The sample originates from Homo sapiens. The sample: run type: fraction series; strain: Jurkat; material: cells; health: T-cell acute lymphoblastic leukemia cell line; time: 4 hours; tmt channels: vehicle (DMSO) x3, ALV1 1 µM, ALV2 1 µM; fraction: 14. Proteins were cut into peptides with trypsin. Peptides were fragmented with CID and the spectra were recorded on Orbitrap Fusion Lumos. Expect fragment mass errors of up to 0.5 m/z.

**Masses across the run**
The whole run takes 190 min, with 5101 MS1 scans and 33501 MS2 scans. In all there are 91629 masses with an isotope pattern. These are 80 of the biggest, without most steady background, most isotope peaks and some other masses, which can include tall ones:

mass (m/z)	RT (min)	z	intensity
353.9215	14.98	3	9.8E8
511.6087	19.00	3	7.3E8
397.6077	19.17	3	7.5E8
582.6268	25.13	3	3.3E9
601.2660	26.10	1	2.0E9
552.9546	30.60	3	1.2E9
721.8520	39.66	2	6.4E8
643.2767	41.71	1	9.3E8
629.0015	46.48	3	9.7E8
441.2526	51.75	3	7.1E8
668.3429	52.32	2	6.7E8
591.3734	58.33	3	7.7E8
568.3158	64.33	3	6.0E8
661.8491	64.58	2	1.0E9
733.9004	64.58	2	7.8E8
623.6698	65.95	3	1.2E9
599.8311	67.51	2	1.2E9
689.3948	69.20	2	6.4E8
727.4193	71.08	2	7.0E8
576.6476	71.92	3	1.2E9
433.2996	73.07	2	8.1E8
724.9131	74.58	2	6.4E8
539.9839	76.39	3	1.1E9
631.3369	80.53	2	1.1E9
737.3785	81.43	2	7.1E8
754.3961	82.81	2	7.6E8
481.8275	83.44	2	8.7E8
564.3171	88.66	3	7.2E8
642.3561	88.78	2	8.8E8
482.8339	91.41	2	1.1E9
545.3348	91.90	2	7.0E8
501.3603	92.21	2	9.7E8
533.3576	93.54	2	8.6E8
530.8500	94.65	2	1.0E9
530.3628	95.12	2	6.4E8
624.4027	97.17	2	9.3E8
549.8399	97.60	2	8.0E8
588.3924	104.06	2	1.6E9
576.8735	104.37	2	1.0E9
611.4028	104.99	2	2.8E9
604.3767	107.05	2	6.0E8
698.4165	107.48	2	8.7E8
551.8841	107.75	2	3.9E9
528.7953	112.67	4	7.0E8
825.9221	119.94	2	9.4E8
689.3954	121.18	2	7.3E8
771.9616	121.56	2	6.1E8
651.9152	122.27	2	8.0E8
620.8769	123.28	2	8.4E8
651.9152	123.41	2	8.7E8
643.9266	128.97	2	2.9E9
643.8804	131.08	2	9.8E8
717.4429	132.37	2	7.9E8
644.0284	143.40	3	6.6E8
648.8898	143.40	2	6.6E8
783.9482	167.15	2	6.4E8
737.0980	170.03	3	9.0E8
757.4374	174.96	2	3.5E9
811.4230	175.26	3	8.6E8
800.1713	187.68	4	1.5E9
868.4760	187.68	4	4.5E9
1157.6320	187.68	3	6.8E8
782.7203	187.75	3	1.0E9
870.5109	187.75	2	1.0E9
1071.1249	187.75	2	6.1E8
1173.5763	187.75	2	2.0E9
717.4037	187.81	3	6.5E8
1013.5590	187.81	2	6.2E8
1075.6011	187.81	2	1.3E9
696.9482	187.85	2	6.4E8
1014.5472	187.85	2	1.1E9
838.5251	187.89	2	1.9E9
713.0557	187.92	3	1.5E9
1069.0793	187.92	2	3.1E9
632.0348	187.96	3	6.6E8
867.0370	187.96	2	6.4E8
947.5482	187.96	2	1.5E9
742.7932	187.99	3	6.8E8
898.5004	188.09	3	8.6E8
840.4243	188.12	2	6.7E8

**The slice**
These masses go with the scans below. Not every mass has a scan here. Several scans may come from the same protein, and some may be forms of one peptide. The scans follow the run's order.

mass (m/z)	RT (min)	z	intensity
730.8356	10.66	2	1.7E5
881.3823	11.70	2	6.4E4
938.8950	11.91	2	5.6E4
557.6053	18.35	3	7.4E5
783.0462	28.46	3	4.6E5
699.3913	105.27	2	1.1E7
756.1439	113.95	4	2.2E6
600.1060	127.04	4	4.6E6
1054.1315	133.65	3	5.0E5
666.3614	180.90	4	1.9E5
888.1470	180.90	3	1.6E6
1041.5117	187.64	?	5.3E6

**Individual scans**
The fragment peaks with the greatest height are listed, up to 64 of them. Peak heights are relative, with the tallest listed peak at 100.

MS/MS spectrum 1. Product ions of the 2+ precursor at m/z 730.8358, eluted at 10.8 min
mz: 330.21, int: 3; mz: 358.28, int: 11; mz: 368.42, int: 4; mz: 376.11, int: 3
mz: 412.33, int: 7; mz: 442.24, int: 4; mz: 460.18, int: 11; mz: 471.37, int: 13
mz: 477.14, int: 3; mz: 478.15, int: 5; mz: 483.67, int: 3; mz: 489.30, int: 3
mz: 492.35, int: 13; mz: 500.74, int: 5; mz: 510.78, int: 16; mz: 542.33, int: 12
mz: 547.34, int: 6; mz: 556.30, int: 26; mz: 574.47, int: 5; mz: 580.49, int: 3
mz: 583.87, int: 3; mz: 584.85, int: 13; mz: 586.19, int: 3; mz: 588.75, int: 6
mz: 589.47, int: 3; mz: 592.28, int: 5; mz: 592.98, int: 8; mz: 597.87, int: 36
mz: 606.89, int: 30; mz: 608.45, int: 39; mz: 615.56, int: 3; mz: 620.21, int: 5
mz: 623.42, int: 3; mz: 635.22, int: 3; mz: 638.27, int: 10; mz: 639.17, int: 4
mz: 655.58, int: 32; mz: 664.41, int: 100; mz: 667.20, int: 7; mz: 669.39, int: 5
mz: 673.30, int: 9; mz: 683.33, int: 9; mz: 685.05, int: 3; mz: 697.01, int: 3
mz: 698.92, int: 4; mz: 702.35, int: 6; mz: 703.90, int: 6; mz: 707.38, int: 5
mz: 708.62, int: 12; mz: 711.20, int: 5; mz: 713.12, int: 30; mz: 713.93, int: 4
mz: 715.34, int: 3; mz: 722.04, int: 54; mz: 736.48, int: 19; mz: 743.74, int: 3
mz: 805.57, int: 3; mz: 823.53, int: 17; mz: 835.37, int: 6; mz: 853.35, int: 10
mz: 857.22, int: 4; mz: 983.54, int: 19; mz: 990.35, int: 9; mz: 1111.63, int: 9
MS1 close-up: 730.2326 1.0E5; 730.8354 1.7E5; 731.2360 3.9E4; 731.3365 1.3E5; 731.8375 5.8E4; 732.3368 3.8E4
Assigned peaks: 664.41 = b9 2+, 722.04 = p-H2O 2+, 608.45 = b3, 597.87 = b8-H2O 2+, 606.89 = b8 2+, 556.30 = b7 2+, 983.54 = b6, 736.48 = b4, 823.53 = b5, 492.35 = b6 2+, 471.37 = b2, 460.18 = y4-H2O, 358.28 = b1, 853.35 = y7, 638.27 = y5, 990.35 = y8, 1111.63 = b7, 835.37 = y7-H2O, 478.15 = y4, 620.21 = y5-H2O, 639.17 = y5 M+1, 580.49 = a3, 330.21 = a1, 805.57 = b5-H2O
Suggested sequence: [TMT6plex]-QLHQSC[Carbamidomethyl]QTDD, 99%
From: COP9 signalosome complex subunit 2 (COPS2, P61201)

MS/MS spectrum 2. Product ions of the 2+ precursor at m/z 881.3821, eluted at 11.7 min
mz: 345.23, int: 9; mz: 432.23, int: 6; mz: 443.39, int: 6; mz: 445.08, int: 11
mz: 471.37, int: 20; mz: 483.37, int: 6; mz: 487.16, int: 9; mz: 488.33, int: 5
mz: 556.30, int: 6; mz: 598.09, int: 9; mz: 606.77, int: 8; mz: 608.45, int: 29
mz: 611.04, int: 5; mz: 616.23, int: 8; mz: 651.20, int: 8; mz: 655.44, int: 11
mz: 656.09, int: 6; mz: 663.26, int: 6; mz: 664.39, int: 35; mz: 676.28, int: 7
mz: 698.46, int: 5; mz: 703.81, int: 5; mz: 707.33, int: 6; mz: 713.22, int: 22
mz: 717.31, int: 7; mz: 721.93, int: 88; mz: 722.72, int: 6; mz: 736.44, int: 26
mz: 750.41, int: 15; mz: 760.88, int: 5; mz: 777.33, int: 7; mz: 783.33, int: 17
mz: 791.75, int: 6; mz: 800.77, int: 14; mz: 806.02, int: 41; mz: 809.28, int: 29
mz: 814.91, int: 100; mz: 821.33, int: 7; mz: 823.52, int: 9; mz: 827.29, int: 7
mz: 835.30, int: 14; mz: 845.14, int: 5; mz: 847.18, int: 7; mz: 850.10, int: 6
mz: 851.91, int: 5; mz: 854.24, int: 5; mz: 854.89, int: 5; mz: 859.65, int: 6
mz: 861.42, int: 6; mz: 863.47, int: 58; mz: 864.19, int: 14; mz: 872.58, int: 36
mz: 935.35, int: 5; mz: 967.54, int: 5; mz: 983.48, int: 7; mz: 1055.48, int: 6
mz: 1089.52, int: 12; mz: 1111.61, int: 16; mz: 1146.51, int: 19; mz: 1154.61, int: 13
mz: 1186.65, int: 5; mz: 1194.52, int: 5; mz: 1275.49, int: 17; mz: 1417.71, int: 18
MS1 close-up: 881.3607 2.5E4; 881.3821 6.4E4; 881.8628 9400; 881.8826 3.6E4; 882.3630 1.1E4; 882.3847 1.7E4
Against scan 1, this peptide measures about 301.09 Da heavier. Shared peaks include that scan's b2, b3, b4, b5, b6, b7 and b9 2+. Moved by the same mass: scan 1's y7 to 1154.61 (y10 here).
Assigned peaks: 814.91 = b12 2+, 721.93 = b10 2+, 806.02 = b12-H2O 2+, 872.58 = p-H2O 2+, 664.39 = b9 2+, 608.45 = b3, 736.44 = b4, 471.37 = b2, 1111.61 = b7, 750.41 = b11 2+, 1154.61 = y10, 823.52 = b5, 651.20 = y6, 983.48 = b6, 443.39 = a2
Suggested sequence: [TMT6plex]-QLHQSC[Carbamidomethyl]QTDDGED, 99%
From: COP9 signalosome complex subunit 2 (COPS2, P61201)

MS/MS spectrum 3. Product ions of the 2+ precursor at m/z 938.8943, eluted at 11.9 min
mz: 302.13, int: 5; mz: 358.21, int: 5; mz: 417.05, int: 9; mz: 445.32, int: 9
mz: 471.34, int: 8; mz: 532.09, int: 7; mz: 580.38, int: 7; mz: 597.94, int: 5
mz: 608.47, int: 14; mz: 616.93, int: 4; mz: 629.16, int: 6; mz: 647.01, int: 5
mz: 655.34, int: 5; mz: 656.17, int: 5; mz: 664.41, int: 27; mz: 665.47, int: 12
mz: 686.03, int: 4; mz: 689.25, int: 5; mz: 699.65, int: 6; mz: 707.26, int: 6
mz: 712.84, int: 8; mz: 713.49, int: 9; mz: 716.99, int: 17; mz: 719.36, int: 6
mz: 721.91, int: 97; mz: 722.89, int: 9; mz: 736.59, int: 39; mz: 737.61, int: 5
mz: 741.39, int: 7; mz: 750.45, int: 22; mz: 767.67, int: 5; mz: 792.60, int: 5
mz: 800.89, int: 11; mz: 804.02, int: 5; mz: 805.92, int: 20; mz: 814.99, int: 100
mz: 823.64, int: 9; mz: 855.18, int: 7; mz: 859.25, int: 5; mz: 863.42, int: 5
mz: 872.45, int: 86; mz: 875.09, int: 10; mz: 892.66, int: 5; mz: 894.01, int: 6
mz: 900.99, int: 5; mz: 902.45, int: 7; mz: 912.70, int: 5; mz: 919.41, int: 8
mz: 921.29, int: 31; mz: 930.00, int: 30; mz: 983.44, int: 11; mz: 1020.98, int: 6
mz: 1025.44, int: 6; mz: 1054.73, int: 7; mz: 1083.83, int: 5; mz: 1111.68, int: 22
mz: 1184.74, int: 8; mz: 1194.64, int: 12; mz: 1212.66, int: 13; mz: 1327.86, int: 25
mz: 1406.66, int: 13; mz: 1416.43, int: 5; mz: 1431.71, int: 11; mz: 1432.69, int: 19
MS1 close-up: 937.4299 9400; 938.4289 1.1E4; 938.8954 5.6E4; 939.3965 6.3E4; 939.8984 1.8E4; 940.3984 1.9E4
Against scan 2, the neutral mass is about 115.02 Da heavier. The peaks in common include scan 2's b4, b5, b6, b7, b9 2+, b10 2+, b11 2+ and b12 2+.
Assigned peaks: 814.99 = b12 2+, 721.91 = b10 2+, 872.45 = b13 2+, 736.59 = b4, 930.00 = p-H2O 2+, 664.41 = b9 2+, 1327.86 = b9, 1111.68 = b7, 750.45 = b11 2+, 608.47 = b3, 1406.66 = y12, 1212.66 = b8, 1194.64 = b8-H2O, 983.44 = b6, 823.64 = b5, 471.34 = b2, 1184.74 = a8, 580.38 = a3, 719.36 = b4-NH3, 737.61 = b4 M+1, 358.21 = b1
Suggested sequence: [TMT6plex]-QLHQSC[Carbamidomethyl]QTDDGEDD, 99%
From: COP9 signalosome complex subunit 2 (COPS2, P61201)

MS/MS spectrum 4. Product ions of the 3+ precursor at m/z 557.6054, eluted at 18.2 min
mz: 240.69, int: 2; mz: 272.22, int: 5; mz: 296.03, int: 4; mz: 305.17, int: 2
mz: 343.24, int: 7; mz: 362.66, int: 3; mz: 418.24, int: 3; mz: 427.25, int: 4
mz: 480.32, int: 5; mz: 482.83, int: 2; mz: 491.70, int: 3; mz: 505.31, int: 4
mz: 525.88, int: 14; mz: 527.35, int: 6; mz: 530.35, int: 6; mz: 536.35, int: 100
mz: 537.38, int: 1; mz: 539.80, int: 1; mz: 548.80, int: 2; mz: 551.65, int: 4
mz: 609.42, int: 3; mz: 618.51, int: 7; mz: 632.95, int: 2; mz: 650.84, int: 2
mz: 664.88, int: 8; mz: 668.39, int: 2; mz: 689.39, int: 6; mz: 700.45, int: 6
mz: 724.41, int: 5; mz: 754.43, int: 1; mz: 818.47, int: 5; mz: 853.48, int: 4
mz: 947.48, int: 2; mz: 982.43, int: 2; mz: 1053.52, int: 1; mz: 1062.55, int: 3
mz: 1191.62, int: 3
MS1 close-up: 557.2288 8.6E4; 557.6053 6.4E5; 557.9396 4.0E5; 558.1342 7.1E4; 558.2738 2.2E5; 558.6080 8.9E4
Assigned peaks: 664.88 = b10 2+, 618.51 = b4, 343.24 = y3, 689.39 = b5, 527.35 = y9 2+, 700.45 = b11 2+, 724.41 = y6, 818.47 = b6, 272.22 = y2, 480.32 = y4, 427.25 = y7 2+, 853.48 = y7, 505.31 = b3, 1062.55 = b8, 418.24 = y7-H2O 2+, 491.70 = y8 2+, 609.42 = y5, 1191.62 = b9, 362.66 = y6 2+, 240.69 = y4 2+, 305.17 = y5 2+, 982.43 = y8, 947.48 = b7, 1053.52 = y9
Suggested sequence: [TMT6plex]-AM[Oxidation]GLAEEDEHAPR, 99%
From: DNA-binding protein RFX5 (RFX5, P48382)

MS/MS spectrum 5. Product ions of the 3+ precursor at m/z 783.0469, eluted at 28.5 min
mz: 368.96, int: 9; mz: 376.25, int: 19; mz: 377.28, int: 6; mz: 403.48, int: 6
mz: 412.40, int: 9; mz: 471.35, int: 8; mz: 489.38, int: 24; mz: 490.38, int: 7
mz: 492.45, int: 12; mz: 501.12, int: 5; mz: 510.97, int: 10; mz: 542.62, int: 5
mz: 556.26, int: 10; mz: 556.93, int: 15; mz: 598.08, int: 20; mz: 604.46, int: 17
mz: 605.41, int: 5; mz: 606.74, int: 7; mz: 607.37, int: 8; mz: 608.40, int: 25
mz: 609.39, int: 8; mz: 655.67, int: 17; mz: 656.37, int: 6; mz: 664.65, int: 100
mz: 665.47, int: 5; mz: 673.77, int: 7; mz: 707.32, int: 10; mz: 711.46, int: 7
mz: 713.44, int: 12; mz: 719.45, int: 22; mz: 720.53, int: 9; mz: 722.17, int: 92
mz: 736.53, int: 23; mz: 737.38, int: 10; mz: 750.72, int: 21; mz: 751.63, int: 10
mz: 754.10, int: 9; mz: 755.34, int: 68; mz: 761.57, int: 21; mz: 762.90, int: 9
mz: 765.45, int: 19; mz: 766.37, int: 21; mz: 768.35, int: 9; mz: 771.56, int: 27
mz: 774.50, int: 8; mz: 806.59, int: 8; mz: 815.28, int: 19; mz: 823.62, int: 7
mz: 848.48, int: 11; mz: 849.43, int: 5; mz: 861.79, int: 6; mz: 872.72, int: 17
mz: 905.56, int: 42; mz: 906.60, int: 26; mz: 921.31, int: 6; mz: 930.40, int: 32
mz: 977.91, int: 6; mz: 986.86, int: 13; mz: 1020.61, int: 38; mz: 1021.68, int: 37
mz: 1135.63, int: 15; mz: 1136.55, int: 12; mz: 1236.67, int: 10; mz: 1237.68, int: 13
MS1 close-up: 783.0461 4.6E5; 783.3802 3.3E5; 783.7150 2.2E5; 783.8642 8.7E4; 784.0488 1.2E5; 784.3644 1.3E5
Compared with scan 3, the neutral mass is about 470.34 Da heavier. Shared peaks include scan 3's b2, b3, b4, b5, b9 2+, b10 2+, b11 2+ and b13 2+.
Assigned peaks: 664.65 = b9 2+, 722.17 = b10 2+, 905.56 = y6, 1020.61 = y7, 906.60 = y6 M+1, 608.40 = b3, 489.38 = y2, 736.53 = b4, 719.45 = y4, 750.72 = b11 2+, 598.08 = b8-H2O 2+, 376.25 = y1, 604.46 = y3, 872.72 = b13 2+, 1135.63 = y8, 1136.55 = y8 M+1, 492.45 = b6 2+, 848.48 = y5, 556.26 = b7 2+, 510.97 = y7 2+, 737.38 = b4 M+1, 1236.67 = y9, 720.53 = y4 M+1, 762.90 = y11 2+, 368.96 = b4 2+, 412.40 = b5 2+, 471.35 = b2, 609.39 = b3 M+1, 490.38 = y2 M+1, 606.74 = b8 2+, 823.62 = b5, 377.28 = y1 M+1, 605.41 = y3 M+1, 849.43 = y5 M+1
Suggested sequence: [TMT6plex]-QLHQSC[Carbamidomethyl]QTDDGEDDLK[TMT6plex], 99%
From: COP9 signalosome complex subunit 2 (COPS2, P61201)

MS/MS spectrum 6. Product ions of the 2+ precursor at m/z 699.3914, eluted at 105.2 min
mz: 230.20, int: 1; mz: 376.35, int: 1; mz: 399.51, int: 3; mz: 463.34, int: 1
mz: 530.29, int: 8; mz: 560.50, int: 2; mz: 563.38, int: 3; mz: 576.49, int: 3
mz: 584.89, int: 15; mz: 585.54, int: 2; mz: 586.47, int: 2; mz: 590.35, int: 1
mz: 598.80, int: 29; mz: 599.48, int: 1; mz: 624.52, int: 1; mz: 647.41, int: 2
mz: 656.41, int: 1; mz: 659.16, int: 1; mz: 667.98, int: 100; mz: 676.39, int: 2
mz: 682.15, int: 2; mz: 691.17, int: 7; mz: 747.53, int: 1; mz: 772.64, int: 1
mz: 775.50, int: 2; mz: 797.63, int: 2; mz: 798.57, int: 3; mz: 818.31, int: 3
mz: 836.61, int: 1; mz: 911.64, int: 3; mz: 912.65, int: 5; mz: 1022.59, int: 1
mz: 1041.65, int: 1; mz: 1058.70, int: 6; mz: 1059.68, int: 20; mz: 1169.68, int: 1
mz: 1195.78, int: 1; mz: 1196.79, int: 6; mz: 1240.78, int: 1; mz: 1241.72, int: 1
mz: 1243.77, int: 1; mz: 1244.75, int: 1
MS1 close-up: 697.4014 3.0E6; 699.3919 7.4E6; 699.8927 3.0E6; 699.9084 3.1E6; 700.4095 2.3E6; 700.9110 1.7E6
Assigned peaks: 598.80 = b9 2+, 1058.70 = b8, 911.64 = b7, 585.54 = b4, 797.63 = b6, 1195.78 = b9
Suggested sequence: [TMT6plex]-QGGLLVNFHPS, 99%
From: Cullin-associated NEDD8-dissociated protein 1 (CAND1, Q86VP6)

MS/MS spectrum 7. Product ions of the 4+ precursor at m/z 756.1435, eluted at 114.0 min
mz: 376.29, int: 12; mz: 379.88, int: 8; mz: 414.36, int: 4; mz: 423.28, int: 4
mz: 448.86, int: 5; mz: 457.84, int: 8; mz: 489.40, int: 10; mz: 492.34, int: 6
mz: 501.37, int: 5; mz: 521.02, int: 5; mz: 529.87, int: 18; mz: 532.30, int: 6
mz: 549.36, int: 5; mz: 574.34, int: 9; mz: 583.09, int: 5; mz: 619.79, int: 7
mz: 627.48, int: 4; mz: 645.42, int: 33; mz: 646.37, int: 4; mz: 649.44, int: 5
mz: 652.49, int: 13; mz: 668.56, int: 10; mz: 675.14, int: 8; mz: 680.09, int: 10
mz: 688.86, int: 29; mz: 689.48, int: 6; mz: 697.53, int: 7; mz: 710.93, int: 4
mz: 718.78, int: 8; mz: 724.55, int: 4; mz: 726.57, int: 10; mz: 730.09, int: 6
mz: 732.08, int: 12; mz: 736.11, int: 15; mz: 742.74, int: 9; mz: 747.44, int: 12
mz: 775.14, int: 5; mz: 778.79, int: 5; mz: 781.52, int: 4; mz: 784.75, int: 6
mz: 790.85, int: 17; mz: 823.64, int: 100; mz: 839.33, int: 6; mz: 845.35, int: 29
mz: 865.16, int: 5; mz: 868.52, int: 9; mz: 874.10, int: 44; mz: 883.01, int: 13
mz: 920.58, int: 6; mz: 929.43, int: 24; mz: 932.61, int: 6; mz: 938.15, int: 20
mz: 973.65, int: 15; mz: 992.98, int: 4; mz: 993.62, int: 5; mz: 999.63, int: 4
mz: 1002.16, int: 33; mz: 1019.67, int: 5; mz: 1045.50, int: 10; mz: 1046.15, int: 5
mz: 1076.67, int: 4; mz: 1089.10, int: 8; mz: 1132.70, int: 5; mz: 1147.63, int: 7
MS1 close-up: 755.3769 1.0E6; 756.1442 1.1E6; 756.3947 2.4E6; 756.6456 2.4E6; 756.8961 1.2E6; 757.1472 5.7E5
Assigned peaks: 823.64 = y12 2+, 874.10 = y13 2+, 645.42 = b4, 1002.16 = y16 2+, 845.35 = b22 3+ or b6, 688.86 = b12 2+, 938.15 = y14 2+, 790.85 = b21 3+, 973.65 = y15 2+, 883.01 = b23 3+ or y23-H2O 3+, 652.49 = y3, 376.29 = y1, 680.09 = b12-H2O 2+, 1045.50 = y17 2+, 489.40 = y2, 668.56 = y16 3+, 726.57 = y18 3+, 868.52 = y5, 1089.10 = y18 2+, 1147.63 = b10, 932.61 = b7, 532.30 = b3, 1019.67 = b8, 1132.70 = y19 2+, 1076.67 = b9, 999.63 = y6, 710.93 = y9 2+, 646.37 = b4 M+1, 627.48 = b4-H2O, 781.52 = y4
Suggested sequence: [TMT6plex]-QSSLLSSSGAQTPGAHHFMSEYLK[TMT6plex], 99%
From: Mediator of RNA polymerase II transcription subunit 26 (MED26, O95402)

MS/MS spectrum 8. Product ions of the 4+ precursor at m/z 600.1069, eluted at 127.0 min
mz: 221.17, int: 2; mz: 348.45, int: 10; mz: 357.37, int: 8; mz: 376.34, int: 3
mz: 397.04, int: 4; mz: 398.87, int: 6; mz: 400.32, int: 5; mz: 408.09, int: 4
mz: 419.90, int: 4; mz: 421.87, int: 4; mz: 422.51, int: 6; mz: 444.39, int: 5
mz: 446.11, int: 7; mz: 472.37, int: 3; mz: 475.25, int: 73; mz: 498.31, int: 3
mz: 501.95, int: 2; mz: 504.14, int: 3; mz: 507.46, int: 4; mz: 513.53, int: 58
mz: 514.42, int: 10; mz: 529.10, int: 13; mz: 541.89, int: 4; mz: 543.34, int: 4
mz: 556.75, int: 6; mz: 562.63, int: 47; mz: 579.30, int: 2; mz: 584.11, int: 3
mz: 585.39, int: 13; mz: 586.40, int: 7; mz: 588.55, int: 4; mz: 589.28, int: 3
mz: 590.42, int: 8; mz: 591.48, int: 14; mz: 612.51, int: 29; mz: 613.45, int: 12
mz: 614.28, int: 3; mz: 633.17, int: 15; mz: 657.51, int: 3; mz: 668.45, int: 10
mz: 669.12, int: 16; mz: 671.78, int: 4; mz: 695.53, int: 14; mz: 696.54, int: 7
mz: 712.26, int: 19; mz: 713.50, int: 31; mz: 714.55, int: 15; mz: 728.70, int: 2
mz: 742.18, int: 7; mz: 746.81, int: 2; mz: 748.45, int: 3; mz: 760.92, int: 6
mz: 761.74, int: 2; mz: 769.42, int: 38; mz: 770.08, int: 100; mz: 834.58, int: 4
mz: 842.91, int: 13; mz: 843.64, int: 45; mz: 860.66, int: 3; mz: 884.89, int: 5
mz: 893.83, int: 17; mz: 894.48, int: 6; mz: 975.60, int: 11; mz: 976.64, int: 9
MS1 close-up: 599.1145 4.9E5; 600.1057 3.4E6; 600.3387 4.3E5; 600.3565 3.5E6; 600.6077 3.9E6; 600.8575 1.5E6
Assigned peaks: 475.25 = y11 3+, 513.53 = y12 3+ or b3, 562.63 = y13 3+, 769.42 = y12 2+, 713.50 = b5, 612.51 = b4, 712.26 = y11 2+, 893.83 = y14 2+, 714.55 = b5 M+1, 633.17 = y9 2+, 695.53 = b5-H2O, 529.10 = y7 2+, 842.91 = y13 2+, 585.39 = y5, 613.45 = b4 M+1, 975.60 = b7, 668.45 = y10 2+, 696.54 = b5-H2O M+1, 400.32 = b2, 860.66 = b6
Suggested sequence: [TMT6plex]-VALVTFN[Deamidated]SAAHNK[TMT6plex]PSLIR, 90%; or [TMT6plex]-VALVTFNSAAHN[Deamidated]K[TMT6plex]PSLIR, 5%
Localization is not certain.
From: Cullin-associated NEDD8-dissociated protein 1 (CAND1, Q86VP6)

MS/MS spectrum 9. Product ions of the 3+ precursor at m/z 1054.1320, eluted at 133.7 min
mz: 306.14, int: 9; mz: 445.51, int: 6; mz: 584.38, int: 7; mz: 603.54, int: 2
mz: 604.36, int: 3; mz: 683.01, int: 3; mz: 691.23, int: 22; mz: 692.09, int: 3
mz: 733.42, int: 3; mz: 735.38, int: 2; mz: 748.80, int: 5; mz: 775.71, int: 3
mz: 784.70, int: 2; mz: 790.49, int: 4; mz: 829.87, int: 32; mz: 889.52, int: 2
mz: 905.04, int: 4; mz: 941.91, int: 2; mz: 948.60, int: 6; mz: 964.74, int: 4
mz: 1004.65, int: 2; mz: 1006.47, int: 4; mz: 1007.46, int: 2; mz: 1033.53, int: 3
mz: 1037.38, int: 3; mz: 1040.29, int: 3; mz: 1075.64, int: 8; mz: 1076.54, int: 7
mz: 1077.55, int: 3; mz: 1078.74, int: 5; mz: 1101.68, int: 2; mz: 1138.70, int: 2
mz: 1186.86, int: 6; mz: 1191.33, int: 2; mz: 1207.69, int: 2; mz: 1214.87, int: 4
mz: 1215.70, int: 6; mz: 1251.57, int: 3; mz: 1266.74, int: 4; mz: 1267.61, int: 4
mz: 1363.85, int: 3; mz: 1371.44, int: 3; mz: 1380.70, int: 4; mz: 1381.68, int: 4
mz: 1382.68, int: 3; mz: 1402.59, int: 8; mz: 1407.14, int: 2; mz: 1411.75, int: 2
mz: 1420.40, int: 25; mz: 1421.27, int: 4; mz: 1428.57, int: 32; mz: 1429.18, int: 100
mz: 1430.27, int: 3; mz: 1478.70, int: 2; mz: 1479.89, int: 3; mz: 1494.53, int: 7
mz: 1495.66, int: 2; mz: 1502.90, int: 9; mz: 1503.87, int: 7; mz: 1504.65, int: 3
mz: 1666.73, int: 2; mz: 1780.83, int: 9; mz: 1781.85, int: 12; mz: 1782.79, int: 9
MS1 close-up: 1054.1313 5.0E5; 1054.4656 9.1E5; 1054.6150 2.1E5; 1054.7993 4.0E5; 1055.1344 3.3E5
Assigned peaks: 1428.57 = b22 2+, 691.23 = y11 2+ or b10 2+, 306.14 = y2, 1780.83 = y14 or b13, 445.51 = y7 2+, 1266.74 = b9, 1267.61 = b9 M+1, 1214.87 = b18 2+, 790.49 = b5, 1006.47 = b7, 733.42 = y6, 889.52 = y7, 1004.65 = y8, 1007.46 = b7 M+1, 1478.70 = y12-NH3
Suggested sequence: [TMT6plex]-ETNSESEMENWVDYVNDRPTNDMR, 90%
From: dTDP-D-glucose 4,6-dehydratase (TGDS, O95455)

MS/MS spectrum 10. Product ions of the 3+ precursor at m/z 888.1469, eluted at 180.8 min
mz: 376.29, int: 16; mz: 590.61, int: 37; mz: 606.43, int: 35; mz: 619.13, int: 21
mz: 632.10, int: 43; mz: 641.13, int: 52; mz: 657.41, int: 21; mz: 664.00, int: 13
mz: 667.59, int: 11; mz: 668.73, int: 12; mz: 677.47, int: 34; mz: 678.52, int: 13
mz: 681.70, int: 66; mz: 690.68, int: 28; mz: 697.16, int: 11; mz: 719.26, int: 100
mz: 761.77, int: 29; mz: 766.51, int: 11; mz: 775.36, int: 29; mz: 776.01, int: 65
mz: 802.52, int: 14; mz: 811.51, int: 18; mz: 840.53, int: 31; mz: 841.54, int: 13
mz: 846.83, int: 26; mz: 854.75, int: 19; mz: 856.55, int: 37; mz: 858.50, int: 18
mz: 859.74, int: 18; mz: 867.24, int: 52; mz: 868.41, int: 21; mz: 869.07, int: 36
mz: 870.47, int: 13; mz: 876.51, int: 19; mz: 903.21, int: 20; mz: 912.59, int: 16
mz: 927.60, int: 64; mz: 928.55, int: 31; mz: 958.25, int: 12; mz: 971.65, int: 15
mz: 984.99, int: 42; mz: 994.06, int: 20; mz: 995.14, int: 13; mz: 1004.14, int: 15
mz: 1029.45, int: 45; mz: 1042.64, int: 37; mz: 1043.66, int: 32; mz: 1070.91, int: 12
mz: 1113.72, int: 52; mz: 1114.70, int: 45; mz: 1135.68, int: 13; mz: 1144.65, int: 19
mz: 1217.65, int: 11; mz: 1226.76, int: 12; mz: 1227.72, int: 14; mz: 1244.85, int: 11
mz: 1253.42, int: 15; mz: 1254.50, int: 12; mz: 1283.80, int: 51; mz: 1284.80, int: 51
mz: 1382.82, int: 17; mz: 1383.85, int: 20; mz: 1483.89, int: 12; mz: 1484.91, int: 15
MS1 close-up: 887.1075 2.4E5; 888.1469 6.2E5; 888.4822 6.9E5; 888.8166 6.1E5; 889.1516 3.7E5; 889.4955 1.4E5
Assigned peaks: 719.26 = b12 2+, 927.60 = y6, 641.13 = b10 2+, 1113.72 = y7, 1283.80 = y9, 1284.80 = y9 M+1, 1114.70 = y7 M+1, 1029.45 = b17 2+, 632.10 = b10-H2O 2+, 1042.64 = b8, 590.61 = b9 2+, 606.43 = y3, 677.47 = y4, 1043.66 = b8 M+1, 928.55 = y6 M+1, 840.53 = y5, 775.36 = b13 2+, 690.68 = b11 2+, 846.83 = y13 2+, 657.41 = b4, 903.21 = y14 2+ or b15-H2O 2+, 858.50 = b6, 1382.82 = y10, 376.29 = y1, 971.65 = b7, 678.52 = y4 M+1, 1483.89 = y11, 1226.76 = y8, 766.51 = b13-H2O 2+
Suggested sequence: [TMT6plex]-AQIDSNIAHTVGLWSYATEK[TMT6plex], 99%
From: Trafficking protein particle complex subunit 10 (TRAPPC10, P48553)

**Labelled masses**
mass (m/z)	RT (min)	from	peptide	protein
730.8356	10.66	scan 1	[TMT6plex]-QLHQSC[Carbamidomethyl]QTDD	COPS2
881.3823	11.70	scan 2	[TMT6plex]-QLHQSC[Carbamidomethyl]QTDDGED	COPS2
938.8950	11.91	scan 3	[TMT6plex]-QLHQSC[Carbamidomethyl]QTDDGEDD	COPS2
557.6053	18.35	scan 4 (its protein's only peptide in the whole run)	[TMT6plex]-AM[Oxidation]GLAEEDEHAPR	RFX5 (rests on one peptide)
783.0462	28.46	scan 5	[TMT6plex]-QLHQSC[Carbamidomethyl]QTDDGEDDLK[TMT6plex]	COPS2
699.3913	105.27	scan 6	[TMT6plex]-QGGLLVNFHPS	CAND1
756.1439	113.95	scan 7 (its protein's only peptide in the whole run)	[TMT6plex]-QSSLLSSSGAQTPGAHHFMSEYLK[TMT6plex]	MED26 (rests on one peptide)
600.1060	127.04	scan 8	[TMT6plex]-VALVTFN[Deamidated]SAAHNK[TMT6plex]PSLIR (site uncertain)	CAND1
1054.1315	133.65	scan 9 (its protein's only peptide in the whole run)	[TMT6plex]-ETNSESEMENWVDYVNDRPTNDMR	TGDS (rests on one peptide)
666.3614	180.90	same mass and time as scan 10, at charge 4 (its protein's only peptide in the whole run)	[TMT6plex]-AQIDSNIAHTVGLWSYATEK[TMT6plex]	TRAPPC10 (rests on one peptide)
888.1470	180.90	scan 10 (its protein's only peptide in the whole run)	[TMT6plex]-AQIDSNIAHTVGLWSYATEK[TMT6plex]	TRAPPC10 (rests on one peptide)
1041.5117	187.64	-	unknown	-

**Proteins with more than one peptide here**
- Scans 1, 2, 3 and 5: 4 peptides of COP9 signalosome complex subunit 2 (COPS2, P61201). These scans cover residues 174-189 of its 443 residues.
- Scans 6 and 8: 2 peptides of Cullin-associated NEDD8-dissociated protein 1 (CAND1, Q86VP6). These scans cover residues 165-175 and 1025-1042 of its 1230 residues.